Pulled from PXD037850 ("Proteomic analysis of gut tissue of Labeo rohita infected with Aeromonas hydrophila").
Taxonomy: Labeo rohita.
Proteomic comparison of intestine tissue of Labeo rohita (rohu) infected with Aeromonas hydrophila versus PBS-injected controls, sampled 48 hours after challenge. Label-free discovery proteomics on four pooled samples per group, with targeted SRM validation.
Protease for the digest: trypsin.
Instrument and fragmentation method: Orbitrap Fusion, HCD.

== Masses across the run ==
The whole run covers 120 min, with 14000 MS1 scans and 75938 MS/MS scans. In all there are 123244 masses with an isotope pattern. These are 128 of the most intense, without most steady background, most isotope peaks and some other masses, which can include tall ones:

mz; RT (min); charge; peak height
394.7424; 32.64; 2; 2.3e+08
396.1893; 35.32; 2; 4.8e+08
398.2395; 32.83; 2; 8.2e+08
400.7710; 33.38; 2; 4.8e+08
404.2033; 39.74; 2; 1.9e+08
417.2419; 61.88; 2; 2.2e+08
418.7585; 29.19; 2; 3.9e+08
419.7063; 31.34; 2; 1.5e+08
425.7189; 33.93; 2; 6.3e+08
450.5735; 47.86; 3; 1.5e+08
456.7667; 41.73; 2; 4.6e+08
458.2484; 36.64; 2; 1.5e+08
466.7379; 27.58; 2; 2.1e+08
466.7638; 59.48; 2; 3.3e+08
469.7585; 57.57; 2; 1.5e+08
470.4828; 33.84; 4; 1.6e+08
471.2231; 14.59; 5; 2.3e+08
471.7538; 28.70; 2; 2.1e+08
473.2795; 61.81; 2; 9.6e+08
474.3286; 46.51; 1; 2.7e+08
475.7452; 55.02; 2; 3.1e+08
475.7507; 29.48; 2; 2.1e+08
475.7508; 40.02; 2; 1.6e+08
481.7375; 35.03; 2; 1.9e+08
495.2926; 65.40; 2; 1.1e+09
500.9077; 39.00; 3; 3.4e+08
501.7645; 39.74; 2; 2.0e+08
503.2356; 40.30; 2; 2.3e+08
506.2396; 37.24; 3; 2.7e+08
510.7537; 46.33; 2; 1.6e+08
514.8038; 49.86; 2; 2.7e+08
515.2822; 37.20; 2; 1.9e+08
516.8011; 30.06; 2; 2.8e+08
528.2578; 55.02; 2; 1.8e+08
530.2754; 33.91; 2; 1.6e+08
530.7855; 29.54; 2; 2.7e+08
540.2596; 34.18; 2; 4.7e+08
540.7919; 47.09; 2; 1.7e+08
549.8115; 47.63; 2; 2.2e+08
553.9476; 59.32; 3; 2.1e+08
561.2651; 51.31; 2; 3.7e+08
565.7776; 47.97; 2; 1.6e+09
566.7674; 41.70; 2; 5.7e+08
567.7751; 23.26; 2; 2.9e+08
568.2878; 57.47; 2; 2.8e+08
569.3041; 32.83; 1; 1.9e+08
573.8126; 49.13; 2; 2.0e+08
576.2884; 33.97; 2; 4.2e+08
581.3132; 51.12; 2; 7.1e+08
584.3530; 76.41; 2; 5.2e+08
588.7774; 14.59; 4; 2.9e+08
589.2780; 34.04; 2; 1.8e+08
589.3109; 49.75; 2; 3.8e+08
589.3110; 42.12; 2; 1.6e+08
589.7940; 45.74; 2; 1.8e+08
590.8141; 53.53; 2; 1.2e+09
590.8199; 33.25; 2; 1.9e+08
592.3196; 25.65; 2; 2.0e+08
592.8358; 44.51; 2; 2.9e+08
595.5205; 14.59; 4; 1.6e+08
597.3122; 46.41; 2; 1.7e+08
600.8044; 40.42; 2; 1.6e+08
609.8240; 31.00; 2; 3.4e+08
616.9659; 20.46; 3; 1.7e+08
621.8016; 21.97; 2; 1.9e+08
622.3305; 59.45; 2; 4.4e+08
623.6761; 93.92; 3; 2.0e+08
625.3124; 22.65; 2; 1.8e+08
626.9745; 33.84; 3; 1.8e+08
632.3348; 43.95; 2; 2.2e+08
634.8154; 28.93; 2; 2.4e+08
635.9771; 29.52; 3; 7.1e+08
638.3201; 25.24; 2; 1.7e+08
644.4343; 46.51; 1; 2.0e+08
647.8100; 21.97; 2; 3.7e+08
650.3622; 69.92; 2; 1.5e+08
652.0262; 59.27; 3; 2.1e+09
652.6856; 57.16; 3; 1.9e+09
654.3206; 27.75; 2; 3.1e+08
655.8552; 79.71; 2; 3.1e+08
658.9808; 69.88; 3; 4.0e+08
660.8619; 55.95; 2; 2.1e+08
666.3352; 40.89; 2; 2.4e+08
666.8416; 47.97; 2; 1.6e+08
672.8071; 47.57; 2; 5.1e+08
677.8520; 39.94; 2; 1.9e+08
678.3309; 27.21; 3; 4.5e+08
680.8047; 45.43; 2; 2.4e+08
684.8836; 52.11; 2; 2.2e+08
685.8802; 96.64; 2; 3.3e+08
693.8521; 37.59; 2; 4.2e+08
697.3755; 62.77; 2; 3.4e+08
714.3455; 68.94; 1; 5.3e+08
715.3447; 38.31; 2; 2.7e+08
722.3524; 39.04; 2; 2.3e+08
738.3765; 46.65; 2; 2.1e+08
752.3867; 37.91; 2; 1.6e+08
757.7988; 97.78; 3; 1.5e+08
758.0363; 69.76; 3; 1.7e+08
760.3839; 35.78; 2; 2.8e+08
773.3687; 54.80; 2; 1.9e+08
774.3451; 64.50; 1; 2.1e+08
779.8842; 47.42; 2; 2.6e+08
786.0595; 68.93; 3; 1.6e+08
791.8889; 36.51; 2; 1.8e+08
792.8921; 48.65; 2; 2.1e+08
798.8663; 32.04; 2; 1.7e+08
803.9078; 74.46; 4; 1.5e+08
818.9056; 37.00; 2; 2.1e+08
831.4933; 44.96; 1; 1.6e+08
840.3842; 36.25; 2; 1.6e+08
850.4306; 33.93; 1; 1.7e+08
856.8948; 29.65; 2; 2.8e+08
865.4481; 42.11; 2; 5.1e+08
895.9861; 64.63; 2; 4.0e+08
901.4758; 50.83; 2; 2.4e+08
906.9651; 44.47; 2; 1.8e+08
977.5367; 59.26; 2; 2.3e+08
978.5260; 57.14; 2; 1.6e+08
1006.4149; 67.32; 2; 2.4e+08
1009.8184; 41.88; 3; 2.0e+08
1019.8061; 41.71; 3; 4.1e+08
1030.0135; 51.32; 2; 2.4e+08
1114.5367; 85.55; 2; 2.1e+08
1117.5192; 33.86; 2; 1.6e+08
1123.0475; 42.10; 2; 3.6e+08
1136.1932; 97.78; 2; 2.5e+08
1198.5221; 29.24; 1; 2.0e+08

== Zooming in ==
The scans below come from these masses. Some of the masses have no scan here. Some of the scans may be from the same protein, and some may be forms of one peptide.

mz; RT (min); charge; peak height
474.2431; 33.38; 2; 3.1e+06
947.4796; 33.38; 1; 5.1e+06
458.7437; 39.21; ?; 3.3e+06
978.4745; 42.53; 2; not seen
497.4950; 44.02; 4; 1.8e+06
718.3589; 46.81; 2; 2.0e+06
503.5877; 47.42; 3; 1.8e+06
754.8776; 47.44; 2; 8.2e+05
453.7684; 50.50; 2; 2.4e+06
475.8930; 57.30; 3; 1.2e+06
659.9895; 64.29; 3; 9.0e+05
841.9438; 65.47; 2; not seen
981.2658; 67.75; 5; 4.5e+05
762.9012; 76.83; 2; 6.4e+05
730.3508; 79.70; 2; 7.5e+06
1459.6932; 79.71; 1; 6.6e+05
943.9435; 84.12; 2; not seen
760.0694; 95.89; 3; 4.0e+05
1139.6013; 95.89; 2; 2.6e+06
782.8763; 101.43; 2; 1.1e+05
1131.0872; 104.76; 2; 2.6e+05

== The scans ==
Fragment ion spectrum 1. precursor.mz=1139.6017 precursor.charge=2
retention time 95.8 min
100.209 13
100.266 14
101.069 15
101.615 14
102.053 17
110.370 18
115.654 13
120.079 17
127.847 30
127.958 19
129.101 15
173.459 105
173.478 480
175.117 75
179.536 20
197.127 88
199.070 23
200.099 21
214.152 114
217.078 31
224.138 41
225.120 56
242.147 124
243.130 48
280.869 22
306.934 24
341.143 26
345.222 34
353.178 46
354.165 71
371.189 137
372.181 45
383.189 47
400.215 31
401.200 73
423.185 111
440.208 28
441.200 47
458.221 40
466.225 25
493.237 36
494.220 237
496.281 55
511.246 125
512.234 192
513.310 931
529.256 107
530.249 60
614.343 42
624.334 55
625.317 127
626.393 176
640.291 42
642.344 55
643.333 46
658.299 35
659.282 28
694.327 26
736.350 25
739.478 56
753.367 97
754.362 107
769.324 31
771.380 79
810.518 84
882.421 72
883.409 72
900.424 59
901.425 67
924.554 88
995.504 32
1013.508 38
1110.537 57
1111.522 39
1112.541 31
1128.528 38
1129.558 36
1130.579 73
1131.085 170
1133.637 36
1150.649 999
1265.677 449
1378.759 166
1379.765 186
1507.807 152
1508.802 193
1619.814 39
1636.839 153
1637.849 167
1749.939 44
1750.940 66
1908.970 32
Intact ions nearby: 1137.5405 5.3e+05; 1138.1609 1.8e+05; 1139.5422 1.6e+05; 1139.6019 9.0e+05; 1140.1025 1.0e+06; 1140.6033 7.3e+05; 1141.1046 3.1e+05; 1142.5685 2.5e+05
Assignment: QLESALEEIDPENALLPAGLR
Estimated confidence: high
Source protein: Tropomodulin-2-like protein (ROHU_022553, A0A498N4C6)
Explained peaks:
175.117	y1+
345.222	y3+
513.310	y5+
626.393	y6+
739.478	y7+
810.518	y8+
924.554	y9+
1150.649	y11+
1265.677	y12+
1378.759	y13+
1507.807	y14+
1636.839	y15+
1749.939	y16+
242.147	b2+
371.189	b3+
458.221	b4+
529.256	b5+
642.344	b6+
771.380	b7+
900.424	b8+
1013.508	b9+
1128.528	b10+
496.281	y5-NH3+
1619.814	y15-NH3+
224.138	b2-H2O+
225.120	b2-NH3+
353.178	b3-H2O+
354.165	b3-NH3+
440.208	b4-H2O+
441.200	b4-NH3+
511.246	b5-H2O+
512.234	b5-NH3+
624.334	b6-H2O+
625.317	b6-NH3+
753.367	b7-H2O+
754.362	b7-NH3+
882.421	b8-H2O+
995.504	b9-H2O+
101.069	a1+
214.152	a2+
614.343	a6+
1130.579	prec-H2O++
1131.085	prec-NH3++
199.070	internal ES-H2O
217.078	internal ES
243.130	internal LE
341.143	internal PEN
401.200	internal LESA
102.053	Imm-E
901.425	b8+ M+1
1379.765	y13+ M+1
1508.802	y14+ M+1
1637.849	y15+ M+1
1750.940	y16+ M+1

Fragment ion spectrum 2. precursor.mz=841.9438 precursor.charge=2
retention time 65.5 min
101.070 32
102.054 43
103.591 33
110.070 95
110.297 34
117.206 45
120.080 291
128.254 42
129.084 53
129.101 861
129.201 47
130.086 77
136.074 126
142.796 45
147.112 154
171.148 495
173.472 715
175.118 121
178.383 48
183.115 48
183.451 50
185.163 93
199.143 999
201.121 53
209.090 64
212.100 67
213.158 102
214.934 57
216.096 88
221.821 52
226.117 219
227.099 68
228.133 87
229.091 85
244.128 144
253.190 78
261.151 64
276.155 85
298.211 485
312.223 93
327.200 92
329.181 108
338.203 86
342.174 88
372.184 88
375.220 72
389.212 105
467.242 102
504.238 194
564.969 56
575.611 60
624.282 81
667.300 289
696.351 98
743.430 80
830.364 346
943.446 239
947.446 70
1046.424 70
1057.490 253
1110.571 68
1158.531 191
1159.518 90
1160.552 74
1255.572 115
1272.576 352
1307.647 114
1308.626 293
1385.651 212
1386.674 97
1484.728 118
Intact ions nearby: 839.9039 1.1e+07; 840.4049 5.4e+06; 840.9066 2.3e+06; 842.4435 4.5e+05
Assignment: VVVLNTNLYYDQNK
Estimated confidence: high
Source protein: Acid sphingomyelinase-like phosphodiesterase (H4Q32_024367, A0ABQ8LZN0)
Explained peaks:
147.112	y1+
261.151	y2+
389.212	y3+
504.238	y4+
667.300	y5+
830.364	y6+
943.446	y7+
1057.490	y8+
1158.531	y9+
1272.576	y10+
1385.651	y11+
1484.728	y12+
199.143	b2+
298.211	b3+
129.101	y1-H2O+
130.086	y1-NH3+
244.128	y2-NH3+
372.184	y3-NH3+
171.148	a2+
185.163	internal VL-CO
213.158	internal VL
216.096	internal NT
228.133	internal LN
327.200	internal VLN
329.181	internal LNT
101.070	Imm-Q
136.074	Imm-Y

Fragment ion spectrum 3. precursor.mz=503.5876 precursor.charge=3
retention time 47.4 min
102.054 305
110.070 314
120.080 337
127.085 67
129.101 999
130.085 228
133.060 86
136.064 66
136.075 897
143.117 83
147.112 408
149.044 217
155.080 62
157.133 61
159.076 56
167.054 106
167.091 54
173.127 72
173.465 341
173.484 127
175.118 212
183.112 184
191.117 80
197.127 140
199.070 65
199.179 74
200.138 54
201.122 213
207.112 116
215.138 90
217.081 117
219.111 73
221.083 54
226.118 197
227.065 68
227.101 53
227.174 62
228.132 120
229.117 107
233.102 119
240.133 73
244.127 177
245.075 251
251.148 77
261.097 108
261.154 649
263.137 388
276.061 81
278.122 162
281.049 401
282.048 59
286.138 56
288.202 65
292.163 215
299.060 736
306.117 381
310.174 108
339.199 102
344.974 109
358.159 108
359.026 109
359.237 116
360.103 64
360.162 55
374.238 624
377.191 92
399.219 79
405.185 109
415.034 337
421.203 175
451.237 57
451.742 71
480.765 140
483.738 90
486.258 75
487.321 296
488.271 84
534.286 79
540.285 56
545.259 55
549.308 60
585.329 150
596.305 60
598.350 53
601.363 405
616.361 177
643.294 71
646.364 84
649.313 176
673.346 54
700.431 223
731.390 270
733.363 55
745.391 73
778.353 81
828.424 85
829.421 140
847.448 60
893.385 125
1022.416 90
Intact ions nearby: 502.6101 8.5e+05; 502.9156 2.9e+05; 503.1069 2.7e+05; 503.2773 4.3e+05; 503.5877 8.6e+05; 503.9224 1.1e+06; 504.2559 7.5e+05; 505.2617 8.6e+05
Assignment: YKEIDEDEILNK
Estimated confidence: high
Source protein: Tropomodulin-2-like protein (ROHU_022553, A0A498N4C6)
Explained peaks:
147.112	y1+
261.154	y2+
374.238	y3+
487.321	y4+
616.361	y5+
731.390	y6+
673.346	y11++
292.163	b2+
421.203	b3+
534.286	b4+
649.313	b5+
778.353	b6+
893.385	b7+
1022.416	b8+
129.101	y1-H2O+
130.085	y1-NH3+
244.127	y2-NH3+
598.350	y5-H2O+
358.159	internal EID
360.103	internal DED
102.054	Imm-E
136.075	Imm-Y

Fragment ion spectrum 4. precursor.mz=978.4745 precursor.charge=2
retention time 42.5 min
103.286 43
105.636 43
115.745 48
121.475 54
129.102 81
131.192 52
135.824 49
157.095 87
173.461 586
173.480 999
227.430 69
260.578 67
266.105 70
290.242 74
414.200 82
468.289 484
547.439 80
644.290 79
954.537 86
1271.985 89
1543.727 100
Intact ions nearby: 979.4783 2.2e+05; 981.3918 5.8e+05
Assignment: SPAASSGGGDSQSGSALAPPVR
Estimated confidence: low
Source protein: WW domain-binding protein 11 (H4Q32_027239, A0ABQ8MWS9), if the peptide is right
Explained peaks:
468.289	y4+
954.537	y10+
414.200	b5+
157.095	a2+

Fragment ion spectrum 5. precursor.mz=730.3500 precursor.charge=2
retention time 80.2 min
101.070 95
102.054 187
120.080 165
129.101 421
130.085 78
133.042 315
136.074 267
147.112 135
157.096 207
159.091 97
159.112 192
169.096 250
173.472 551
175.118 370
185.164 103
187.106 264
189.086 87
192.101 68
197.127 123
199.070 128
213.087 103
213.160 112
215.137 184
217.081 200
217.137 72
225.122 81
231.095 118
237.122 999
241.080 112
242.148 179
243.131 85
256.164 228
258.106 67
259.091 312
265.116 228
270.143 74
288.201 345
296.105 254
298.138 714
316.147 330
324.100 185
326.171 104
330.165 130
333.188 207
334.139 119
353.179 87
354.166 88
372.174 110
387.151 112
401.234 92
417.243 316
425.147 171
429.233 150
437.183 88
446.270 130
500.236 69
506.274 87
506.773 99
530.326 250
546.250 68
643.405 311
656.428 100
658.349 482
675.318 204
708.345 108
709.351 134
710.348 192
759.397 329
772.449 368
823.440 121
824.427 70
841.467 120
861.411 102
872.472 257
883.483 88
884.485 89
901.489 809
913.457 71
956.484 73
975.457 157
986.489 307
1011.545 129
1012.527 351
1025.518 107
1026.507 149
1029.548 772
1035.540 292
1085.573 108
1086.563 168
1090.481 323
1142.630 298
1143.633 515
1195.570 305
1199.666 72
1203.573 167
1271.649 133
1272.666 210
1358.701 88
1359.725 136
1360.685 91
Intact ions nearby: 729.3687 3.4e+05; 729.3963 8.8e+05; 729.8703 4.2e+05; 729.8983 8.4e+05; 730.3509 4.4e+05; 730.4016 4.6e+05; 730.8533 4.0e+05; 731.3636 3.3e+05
Assignment: TYC[+57.0215]YLTPDLWK
Estimated confidence: high
Source protein: Small ribosomal subunit protein uS5 (H4Q32_010473, A0ABQ8MUR3)
Explained peaks:
147.112	y1+
333.188	y2+
446.270	y3+
658.349	y5+
759.397	y6+
872.472	y7+
1035.540	y8+
1195.570	y9+
265.116	b2+
425.147	b3+
129.101	y1-H2O+
130.085	y1-NH3+
237.122	a2+
133.042	Imm-C(cam)
136.074	Imm-Y
159.091	Imm-W
Apparently also in the isolation window: VSELQEELLELR, 2+, precursor 729.40. Ions: y1+ 175.118, b2+ 187.106, y2+ 288.201, b3+ 316.147, y3+ 417.243, b4+ 429.233, y4+ 530.326, y5+ 643.405, y6+ 772.449, y7+ 901.489, y8+ 1029.548, y9+ 1142.630, y11+ 1358.701

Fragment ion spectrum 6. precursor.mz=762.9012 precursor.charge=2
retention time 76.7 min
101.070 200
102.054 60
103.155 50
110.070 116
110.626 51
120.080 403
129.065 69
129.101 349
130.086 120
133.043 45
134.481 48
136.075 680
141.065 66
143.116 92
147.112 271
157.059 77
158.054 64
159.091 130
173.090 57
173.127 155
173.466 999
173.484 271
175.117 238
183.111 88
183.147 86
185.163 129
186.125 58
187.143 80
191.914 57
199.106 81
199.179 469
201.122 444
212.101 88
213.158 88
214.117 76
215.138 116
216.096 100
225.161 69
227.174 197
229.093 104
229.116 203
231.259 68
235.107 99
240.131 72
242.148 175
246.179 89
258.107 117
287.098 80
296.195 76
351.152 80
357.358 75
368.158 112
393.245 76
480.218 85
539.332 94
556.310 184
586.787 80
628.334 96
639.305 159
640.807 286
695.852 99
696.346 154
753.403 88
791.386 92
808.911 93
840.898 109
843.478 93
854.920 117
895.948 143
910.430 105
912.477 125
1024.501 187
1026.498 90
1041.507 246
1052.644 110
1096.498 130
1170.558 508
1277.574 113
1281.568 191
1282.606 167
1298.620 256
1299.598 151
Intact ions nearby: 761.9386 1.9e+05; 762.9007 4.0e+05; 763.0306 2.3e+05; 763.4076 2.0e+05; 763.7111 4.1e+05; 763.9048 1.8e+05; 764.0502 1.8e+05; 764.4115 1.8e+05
Assignment: ILQEEDLQYFVK
Estimated confidence: high
Source protein: NLR family CARD domain-containing protein 3 (H4Q32_030410, A0ABQ8L9C5)
Explained peaks:
147.112	y1+
246.179	y2+
393.245	y3+
556.310	y4+
912.477	y7+
1170.558	y9+
1298.620	y10+
227.174	b2+
129.101	y1-H2O+
130.086	y1-NH3+
640.807	y10-H2O++
199.179	a2+
101.070	Imm-Q
102.054	Imm-E
120.080	Imm-F
136.075	Imm-Y

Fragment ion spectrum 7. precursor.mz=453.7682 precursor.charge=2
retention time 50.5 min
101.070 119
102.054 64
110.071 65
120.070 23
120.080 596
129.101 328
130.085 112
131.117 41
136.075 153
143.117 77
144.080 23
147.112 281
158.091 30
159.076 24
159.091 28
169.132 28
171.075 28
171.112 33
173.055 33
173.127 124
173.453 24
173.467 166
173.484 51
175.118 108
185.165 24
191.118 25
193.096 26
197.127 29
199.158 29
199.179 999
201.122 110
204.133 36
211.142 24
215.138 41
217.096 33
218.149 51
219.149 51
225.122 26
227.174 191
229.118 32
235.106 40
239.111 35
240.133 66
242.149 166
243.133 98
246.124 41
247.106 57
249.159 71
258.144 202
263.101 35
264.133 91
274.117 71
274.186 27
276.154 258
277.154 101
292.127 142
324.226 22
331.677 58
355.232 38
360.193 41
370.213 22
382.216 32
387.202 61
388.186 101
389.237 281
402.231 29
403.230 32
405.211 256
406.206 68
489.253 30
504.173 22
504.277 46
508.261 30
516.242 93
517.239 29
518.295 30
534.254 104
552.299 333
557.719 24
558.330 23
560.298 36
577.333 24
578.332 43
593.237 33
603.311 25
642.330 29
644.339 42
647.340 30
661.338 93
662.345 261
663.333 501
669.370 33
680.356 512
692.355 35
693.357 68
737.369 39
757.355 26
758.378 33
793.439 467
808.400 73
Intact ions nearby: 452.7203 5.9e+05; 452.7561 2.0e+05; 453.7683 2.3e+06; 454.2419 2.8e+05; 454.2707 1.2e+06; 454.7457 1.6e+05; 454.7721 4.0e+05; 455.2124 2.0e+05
Assignment: LLQYLEK
Estimated confidence: high
Source protein: Tropomodulin-2-like protein (ROHU_022553, A0A498N4C6)
Explained peaks:
147.112	y1+
276.154	y2+
389.237	y3+
552.299	y4+
680.356	y5+
793.439	y6+
227.174	b2+
355.232	b3+
518.295	b4+
129.101	y1-H2O+
130.085	y1-NH3+
258.144	y2-H2O+
662.345	y5-H2O+
663.333	y5-NH3+
331.677	y5-H2O++
199.179	a2+
215.138	internal LE-CO
225.122	internal LE-H2O
242.149	internal LQ
243.133	internal LE
249.159	internal YL-CO
264.133	internal QY-CO
277.154	internal YL
292.127	internal QY
405.211	internal LQY
534.254	internal QYLE
101.070	Imm-Q
102.054	Imm-E
136.075	Imm-Y

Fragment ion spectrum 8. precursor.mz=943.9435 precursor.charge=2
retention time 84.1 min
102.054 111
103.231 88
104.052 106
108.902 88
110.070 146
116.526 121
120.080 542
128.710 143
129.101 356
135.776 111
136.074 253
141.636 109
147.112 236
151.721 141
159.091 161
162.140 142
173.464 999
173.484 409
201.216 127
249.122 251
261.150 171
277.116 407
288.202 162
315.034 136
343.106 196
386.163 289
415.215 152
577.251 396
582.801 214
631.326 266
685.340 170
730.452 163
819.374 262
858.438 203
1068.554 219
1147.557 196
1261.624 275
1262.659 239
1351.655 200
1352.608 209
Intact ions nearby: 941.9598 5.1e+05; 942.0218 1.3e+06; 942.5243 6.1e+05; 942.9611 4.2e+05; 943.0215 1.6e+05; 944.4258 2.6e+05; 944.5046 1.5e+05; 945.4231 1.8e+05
Assignment: unknown

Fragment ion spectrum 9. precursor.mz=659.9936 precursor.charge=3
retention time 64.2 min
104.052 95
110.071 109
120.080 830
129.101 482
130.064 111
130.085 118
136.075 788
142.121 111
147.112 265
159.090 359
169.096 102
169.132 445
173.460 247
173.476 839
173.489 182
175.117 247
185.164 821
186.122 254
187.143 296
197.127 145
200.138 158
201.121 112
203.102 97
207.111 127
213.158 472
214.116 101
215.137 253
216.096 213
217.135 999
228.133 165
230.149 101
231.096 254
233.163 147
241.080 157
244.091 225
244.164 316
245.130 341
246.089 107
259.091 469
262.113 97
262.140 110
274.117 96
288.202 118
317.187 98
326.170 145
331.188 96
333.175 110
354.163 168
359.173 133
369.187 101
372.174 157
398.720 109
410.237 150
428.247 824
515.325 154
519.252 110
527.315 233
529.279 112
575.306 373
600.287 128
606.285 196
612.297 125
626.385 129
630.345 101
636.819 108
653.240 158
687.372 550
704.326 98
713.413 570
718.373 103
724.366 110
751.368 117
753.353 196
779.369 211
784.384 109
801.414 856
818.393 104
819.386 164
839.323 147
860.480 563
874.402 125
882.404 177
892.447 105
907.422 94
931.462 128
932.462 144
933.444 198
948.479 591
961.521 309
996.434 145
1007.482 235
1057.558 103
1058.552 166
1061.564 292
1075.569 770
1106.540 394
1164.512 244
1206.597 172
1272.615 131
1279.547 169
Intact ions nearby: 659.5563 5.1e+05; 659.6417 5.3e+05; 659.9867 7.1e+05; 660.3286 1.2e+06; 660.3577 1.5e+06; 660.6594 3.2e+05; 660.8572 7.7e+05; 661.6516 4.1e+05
Assignment: LTENIKDPADQFSWADK
Estimated confidence: high
Source protein: Acid sphingomyelinase-like phosphodiesterase (H4Q32_024367, A0ABQ8LZN0)
Explained peaks:
147.112	y1+
262.140	y2+
333.175	y3+
519.252	y4+
606.285	y5+
753.353	y6+
996.434	y8+
1164.512	y10+
1279.547	y11+
704.326	y12++
882.404	y15++
215.137	b2+
129.101	y1-H2O+
130.085	y1-NH3+
197.127	b2-H2O+
326.170	b3-H2O+
907.422	b16-H2O++
187.143	a2+
120.080	Imm-F
159.090	Imm-W
Apparently also in the isolation window: IMNTFSVVPSPK, 2+, precursor 660.36. Ions: y2+ 244.164, b2+ 245.130, b3+ 359.173, y4+ 428.247, y5+ 527.315, y6+ 626.385, y7+ 713.413, y8+ 860.480, b8+ 892.447, y10+ 1075.569

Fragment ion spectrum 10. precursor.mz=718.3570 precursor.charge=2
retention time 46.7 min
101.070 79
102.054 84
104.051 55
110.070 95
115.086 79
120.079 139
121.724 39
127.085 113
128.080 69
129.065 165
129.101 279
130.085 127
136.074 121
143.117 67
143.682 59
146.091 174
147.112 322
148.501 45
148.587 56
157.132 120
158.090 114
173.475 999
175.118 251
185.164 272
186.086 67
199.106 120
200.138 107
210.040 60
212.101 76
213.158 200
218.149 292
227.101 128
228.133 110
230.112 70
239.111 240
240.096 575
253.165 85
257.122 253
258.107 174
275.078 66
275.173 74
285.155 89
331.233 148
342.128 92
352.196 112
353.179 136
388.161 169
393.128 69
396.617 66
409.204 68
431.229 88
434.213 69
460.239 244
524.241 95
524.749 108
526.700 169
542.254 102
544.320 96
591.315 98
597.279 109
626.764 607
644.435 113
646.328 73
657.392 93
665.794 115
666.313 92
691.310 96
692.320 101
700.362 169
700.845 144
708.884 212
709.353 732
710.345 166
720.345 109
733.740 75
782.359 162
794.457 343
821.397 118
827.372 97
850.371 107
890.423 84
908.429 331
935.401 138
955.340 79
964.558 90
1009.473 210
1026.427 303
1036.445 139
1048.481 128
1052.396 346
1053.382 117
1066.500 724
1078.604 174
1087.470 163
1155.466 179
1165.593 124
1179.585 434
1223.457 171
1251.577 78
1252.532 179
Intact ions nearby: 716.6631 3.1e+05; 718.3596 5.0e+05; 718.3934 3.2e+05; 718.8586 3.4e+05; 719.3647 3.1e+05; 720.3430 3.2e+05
Assignment: QQLGTSTEMEIAK
Estimated confidence: high
Source protein: Tropomodulin-2-like protein (ROHU_022553, A0A498N4C6)
Explained peaks:
147.112	y1+
218.149	y2+
331.233	y3+
591.315	y5+
720.345	y6+
821.397	y7+
908.429	y8+
1009.473	y9+
1066.500	y10+
1179.585	y11+
257.122	b2+
129.101	y1-H2O+
130.085	y1-NH3+
200.138	y2-H2O+
890.423	y8-H2O+
1048.481	y10-H2O+
524.749	y10-H2O++
239.111	b2-H2O+
240.096	b2-NH3+
352.196	b3-H2O+
353.179	b3-NH3+
827.372	b8-H2O+
1087.470	b10-H2O+
101.070	a1+
709.353	prec-H2O++
102.054	Imm-E
104.051	Imm-M
Apparently also in the isolation window: ALPEDEGQYVC[+57.0215]R, 2+, precursor 718.83. Ions: y1+ 175.118, y3+ 434.213, y4+ 597.279, y6+ 782.359, y8+ 1026.427, y9+ 1155.466

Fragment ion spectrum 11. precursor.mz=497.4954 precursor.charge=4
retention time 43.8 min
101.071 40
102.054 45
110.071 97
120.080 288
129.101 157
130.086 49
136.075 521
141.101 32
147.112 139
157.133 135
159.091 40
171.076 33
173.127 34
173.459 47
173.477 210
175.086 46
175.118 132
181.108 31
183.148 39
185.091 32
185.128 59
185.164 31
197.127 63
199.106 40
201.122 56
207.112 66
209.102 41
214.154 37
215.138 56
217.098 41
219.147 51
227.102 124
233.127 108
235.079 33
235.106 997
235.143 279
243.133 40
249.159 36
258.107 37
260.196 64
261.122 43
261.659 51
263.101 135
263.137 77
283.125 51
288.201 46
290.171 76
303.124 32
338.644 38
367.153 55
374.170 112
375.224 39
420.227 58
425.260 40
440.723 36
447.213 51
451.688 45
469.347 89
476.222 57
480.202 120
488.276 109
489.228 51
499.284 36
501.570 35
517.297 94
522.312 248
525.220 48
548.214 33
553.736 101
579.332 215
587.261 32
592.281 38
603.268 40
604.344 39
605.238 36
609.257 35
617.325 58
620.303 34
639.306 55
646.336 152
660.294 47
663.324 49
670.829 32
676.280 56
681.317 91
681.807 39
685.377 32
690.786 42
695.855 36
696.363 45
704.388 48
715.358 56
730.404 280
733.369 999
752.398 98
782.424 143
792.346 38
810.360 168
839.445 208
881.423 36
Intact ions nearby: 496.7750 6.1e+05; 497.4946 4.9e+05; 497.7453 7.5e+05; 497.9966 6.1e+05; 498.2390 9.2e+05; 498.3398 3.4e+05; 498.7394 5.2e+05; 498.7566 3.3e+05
Assignment: AHSH[+57.0215]DQPEFVPYPHLR
Estimated confidence: very low
Not ruled out: AHSHD[+57.0215]QPEFVPYPHLR, very low; AHSHDQPE[+57.0215]FVPYPHLR, very low; AHSHDQPEFVPYPH[+57.0215]LR, very low
Same sequence; the site is what is uncertain.
Source protein: Cytochrome c oxidase subunit (ROHU_015770, A0A498L800), if the peptide is right
Explained peaks (first sequence):
175.118	y1+
288.201	y2+
425.260	y3+
522.312	y4+
261.659	y4++
685.377	y5+
782.424	y6+
639.306	y15+++
209.102	b2+
605.238	b5+
303.124	b5++
367.153	b6++
480.202	b8++
553.736	b9++
603.268	b10++
881.423	y14-NH3++
181.108	a2+
374.170	internal PEF
101.071	Imm-Q
102.054	Imm-E
110.071	Imm-H
120.080	Imm-F
136.075	Imm-Y

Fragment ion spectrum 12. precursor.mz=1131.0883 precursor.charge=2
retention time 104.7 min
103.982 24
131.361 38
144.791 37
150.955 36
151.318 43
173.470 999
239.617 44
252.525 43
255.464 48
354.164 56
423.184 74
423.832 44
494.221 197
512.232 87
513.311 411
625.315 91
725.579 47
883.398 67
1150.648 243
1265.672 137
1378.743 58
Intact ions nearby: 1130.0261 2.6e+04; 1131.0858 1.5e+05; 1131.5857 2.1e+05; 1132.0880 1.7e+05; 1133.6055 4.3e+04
Compared with scan 1, this peptide measures about 17.03 Da lighter. Shared peaks include scan 1's y5+, y11+ and y12+. Moved by the same mass: that scan's b3+ to 354.164, b5+ to 512.232, b6+ to 625.315, b8+ to 883.398.
Assignment: [-17.0265]-QLESALEEIDPENALLPAGLR
Estimated confidence: fairly high
Source protein: Tropomodulin-2-like protein (ROHU_022553, A0A498N4C6)
Explained peaks:
513.311	y5+
1150.648	y11+
1265.672	y12+
354.164	b3+
512.232	b5+
625.315	b6+
883.398	b8+
423.184	b4-H2O+
494.221	b5-H2O+

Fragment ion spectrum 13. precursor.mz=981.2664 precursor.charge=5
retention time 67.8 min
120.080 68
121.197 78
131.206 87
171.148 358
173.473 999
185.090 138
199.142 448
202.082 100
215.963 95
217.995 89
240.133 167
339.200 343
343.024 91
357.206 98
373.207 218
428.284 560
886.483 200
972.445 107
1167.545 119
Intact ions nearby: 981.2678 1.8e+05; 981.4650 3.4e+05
Assignment: unidentified

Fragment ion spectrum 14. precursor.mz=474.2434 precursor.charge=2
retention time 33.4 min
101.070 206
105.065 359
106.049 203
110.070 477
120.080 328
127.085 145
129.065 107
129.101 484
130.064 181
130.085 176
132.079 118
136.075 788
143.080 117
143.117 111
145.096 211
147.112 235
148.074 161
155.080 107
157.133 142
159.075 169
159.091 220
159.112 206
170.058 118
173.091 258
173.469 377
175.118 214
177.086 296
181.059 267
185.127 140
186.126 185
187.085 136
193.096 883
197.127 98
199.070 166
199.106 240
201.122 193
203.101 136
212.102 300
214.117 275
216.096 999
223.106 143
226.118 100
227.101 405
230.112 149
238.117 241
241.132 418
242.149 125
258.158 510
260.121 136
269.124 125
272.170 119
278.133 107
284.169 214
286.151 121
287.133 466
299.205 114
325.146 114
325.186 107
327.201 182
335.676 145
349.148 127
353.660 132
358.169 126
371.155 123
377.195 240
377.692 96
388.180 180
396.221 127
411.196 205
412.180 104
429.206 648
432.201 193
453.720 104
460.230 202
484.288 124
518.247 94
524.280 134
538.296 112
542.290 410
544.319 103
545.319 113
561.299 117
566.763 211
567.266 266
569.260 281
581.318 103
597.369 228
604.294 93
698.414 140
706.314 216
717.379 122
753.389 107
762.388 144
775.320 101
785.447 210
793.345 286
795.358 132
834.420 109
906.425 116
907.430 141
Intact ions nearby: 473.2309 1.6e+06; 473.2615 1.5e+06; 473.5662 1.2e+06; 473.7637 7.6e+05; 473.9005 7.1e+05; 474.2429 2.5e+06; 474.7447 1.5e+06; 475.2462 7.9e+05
Assignment: SQAAALQTAS
Estimated confidence: high
Source protein: Small ribosomal subunit protein uS5 (H4Q32_010473, A0ABQ8MUR3)
Explained peaks:
106.049	y1+
177.086	y2+
278.133	y3+
216.096	b2+
287.133	b3+
358.169	b4+
429.206	b5+
542.290	b6+
159.075	y2-H2O+
260.121	y3-H2O+
388.180	y4-H2O+
199.070	b2-NH3+
269.124	b3-H2O+
411.196	b5-H2O+
412.180	b5-NH3+
524.280	b6-H2O+
753.389	b8-H2O+
214.117	internal AAA
327.201	internal AAAL
101.070	Imm-Q

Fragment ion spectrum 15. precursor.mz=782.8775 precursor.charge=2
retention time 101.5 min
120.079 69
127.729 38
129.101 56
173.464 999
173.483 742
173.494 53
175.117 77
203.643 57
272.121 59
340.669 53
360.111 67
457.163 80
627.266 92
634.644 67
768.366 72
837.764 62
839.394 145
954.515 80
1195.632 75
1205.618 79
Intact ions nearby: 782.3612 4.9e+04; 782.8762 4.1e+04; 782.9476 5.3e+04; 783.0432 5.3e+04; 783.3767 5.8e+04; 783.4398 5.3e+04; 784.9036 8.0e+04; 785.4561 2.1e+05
Assignment: [+43.0058]-SNDPVAVAFSDMLR
Estimated confidence: low
Source protein: Tropomodulin-2-like protein (ROHU_022553, A0A498N4C6), if the peptide is right
Explained peaks:
175.117	y1+
768.366	y6+
839.394	y7+
1205.618	y11+
360.111	b3+
457.163	b4+
627.266	b6+
120.079	Imm-F

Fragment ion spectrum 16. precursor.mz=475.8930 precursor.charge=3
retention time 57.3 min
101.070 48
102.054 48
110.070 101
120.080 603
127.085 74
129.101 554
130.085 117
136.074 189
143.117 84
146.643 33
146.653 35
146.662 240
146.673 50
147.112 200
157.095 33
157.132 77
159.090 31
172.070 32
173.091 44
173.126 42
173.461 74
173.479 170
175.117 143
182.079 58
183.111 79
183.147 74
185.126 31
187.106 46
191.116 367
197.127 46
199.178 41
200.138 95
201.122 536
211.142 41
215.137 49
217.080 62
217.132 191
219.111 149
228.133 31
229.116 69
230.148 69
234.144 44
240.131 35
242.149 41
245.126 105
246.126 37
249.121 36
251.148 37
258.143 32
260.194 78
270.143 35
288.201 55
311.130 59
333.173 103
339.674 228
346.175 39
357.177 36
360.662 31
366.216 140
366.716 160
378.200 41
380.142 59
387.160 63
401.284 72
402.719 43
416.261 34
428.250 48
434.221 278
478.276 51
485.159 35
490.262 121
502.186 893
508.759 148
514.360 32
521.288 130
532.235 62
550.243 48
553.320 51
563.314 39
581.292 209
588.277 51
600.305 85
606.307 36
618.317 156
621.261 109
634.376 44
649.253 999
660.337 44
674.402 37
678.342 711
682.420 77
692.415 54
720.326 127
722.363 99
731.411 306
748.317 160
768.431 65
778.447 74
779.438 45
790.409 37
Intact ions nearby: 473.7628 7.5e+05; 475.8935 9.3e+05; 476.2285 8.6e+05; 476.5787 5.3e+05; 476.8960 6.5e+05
Assignment: DRDDFVPFTGEK
Estimated confidence: high
Source protein: Tropomodulin-2-like protein (ROHU_022553, A0A498N4C6)
Explained peaks:
147.112	y1+
333.173	y3+
434.221	y4+
581.292	y5+
678.342	y6+
339.674	y6++
387.160	b3+
502.186	b4+
649.253	b5+
748.317	b6+
129.101	y1-H2O+
130.085	y1-NH3+
258.143	y2-H2O+
660.337	y6-H2O+
485.159	b4-NH3+
621.261	a5+
720.326	a6+
346.175	internal PFT
532.235	internal PFTGE
102.054	Imm-E
120.080	Imm-F

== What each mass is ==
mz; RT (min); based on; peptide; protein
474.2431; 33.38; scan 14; SQAAALQTAS; Small ribosomal subunit protein uS5 (A0ABQ8MUR3)
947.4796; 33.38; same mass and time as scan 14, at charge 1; SQAAALQTAS; Small ribosomal subunit protein uS5 (A0ABQ8MUR3)
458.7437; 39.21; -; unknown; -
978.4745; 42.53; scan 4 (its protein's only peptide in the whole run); SPAASSGGGDSQSGSALAPPVR (uncertain); WW domain-binding protein 11 (A0ABQ8MWS9), if the peptide is right (rests on one peptide)
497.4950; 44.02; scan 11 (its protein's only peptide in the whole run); AHSH[+57.0215]DQPEFVPYPHLR (only a guess); Cytochrome c oxidase subunit (A0A498L800), if the peptide is right (rests on one peptide)
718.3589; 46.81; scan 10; QQLGTSTEMEIAK; Tropomodulin-2-like protein (A0A498N4C6)
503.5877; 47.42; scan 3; YKEIDEDEILNK; Tropomodulin-2-like protein (A0A498N4C6)
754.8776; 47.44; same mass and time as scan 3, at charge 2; YKEIDEDEILNK; Tropomodulin-2-like protein (A0A498N4C6)
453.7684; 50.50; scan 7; LLQYLEK; Tropomodulin-2-like protein (A0A498N4C6)
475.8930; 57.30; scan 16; DRDDFVPFTGEK; Tropomodulin-2-like protein (A0A498N4C6)
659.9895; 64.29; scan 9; LTENIKDPADQFSWADK; Acid sphingomyelinase-like phosphodiesterase (A0ABQ8LZN0)
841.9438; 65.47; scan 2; VVVLNTNLYYDQNK; Acid sphingomyelinase-like phosphodiesterase (A0ABQ8LZN0)
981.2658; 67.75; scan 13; unknown; -
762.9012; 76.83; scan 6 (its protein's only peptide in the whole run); ILQEEDLQYFVK; NLR family CARD domain-containing protein 3 (A0ABQ8L9C5) (rests on one peptide)
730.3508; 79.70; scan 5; TYC[+57.0215]YLTPDLWK; Small ribosomal subunit protein uS5 (A0ABQ8MUR3)
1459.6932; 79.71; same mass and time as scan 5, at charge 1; TYC[+57.0215]YLTPDLWK; Small ribosomal subunit protein uS5 (A0ABQ8MUR3)
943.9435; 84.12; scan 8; unknown; -
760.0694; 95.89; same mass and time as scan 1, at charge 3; QLESALEEIDPENALLPAGLR; Tropomodulin-2-like protein (A0A498N4C6)
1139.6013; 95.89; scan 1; QLESALEEIDPENALLPAGLR; Tropomodulin-2-like protein (A0A498N4C6)
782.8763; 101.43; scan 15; [+43.0058]-SNDPVAVAFSDMLR (only a guess); Tropomodulin-2-like protein (A0A498N4C6), if the peptide is right
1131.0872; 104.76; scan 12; [-17.0265]-QLESALEEIDPENALLPAGLR; Tropomodulin-2-like protein (A0A498N4C6)

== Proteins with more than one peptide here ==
- Scans 1, 3, 7, 10, 12 and 16: 5 peptides of Tropomodulin-2-like protein (ROHU_022553, A0A498N4C6). These scans cover residues 12-23, 31-51, 69-75, 82-93 and 289-301 of its 340 residues. Scan 15 may belong here too.
- Scans 2 and 9: 2 peptides of Acid sphingomyelinase-like phosphodiesterase (H4Q32_024367, A0ABQ8LZN0). These scans cover residues 205-235 of its 456 residues.
- Scans 5 and 14: 2 peptides of Small ribosomal subunit protein uS5 (H4Q32_010473, A0ABQ8MUR3). These scans cover residues 398-408 and 436-445 of its 445 residues.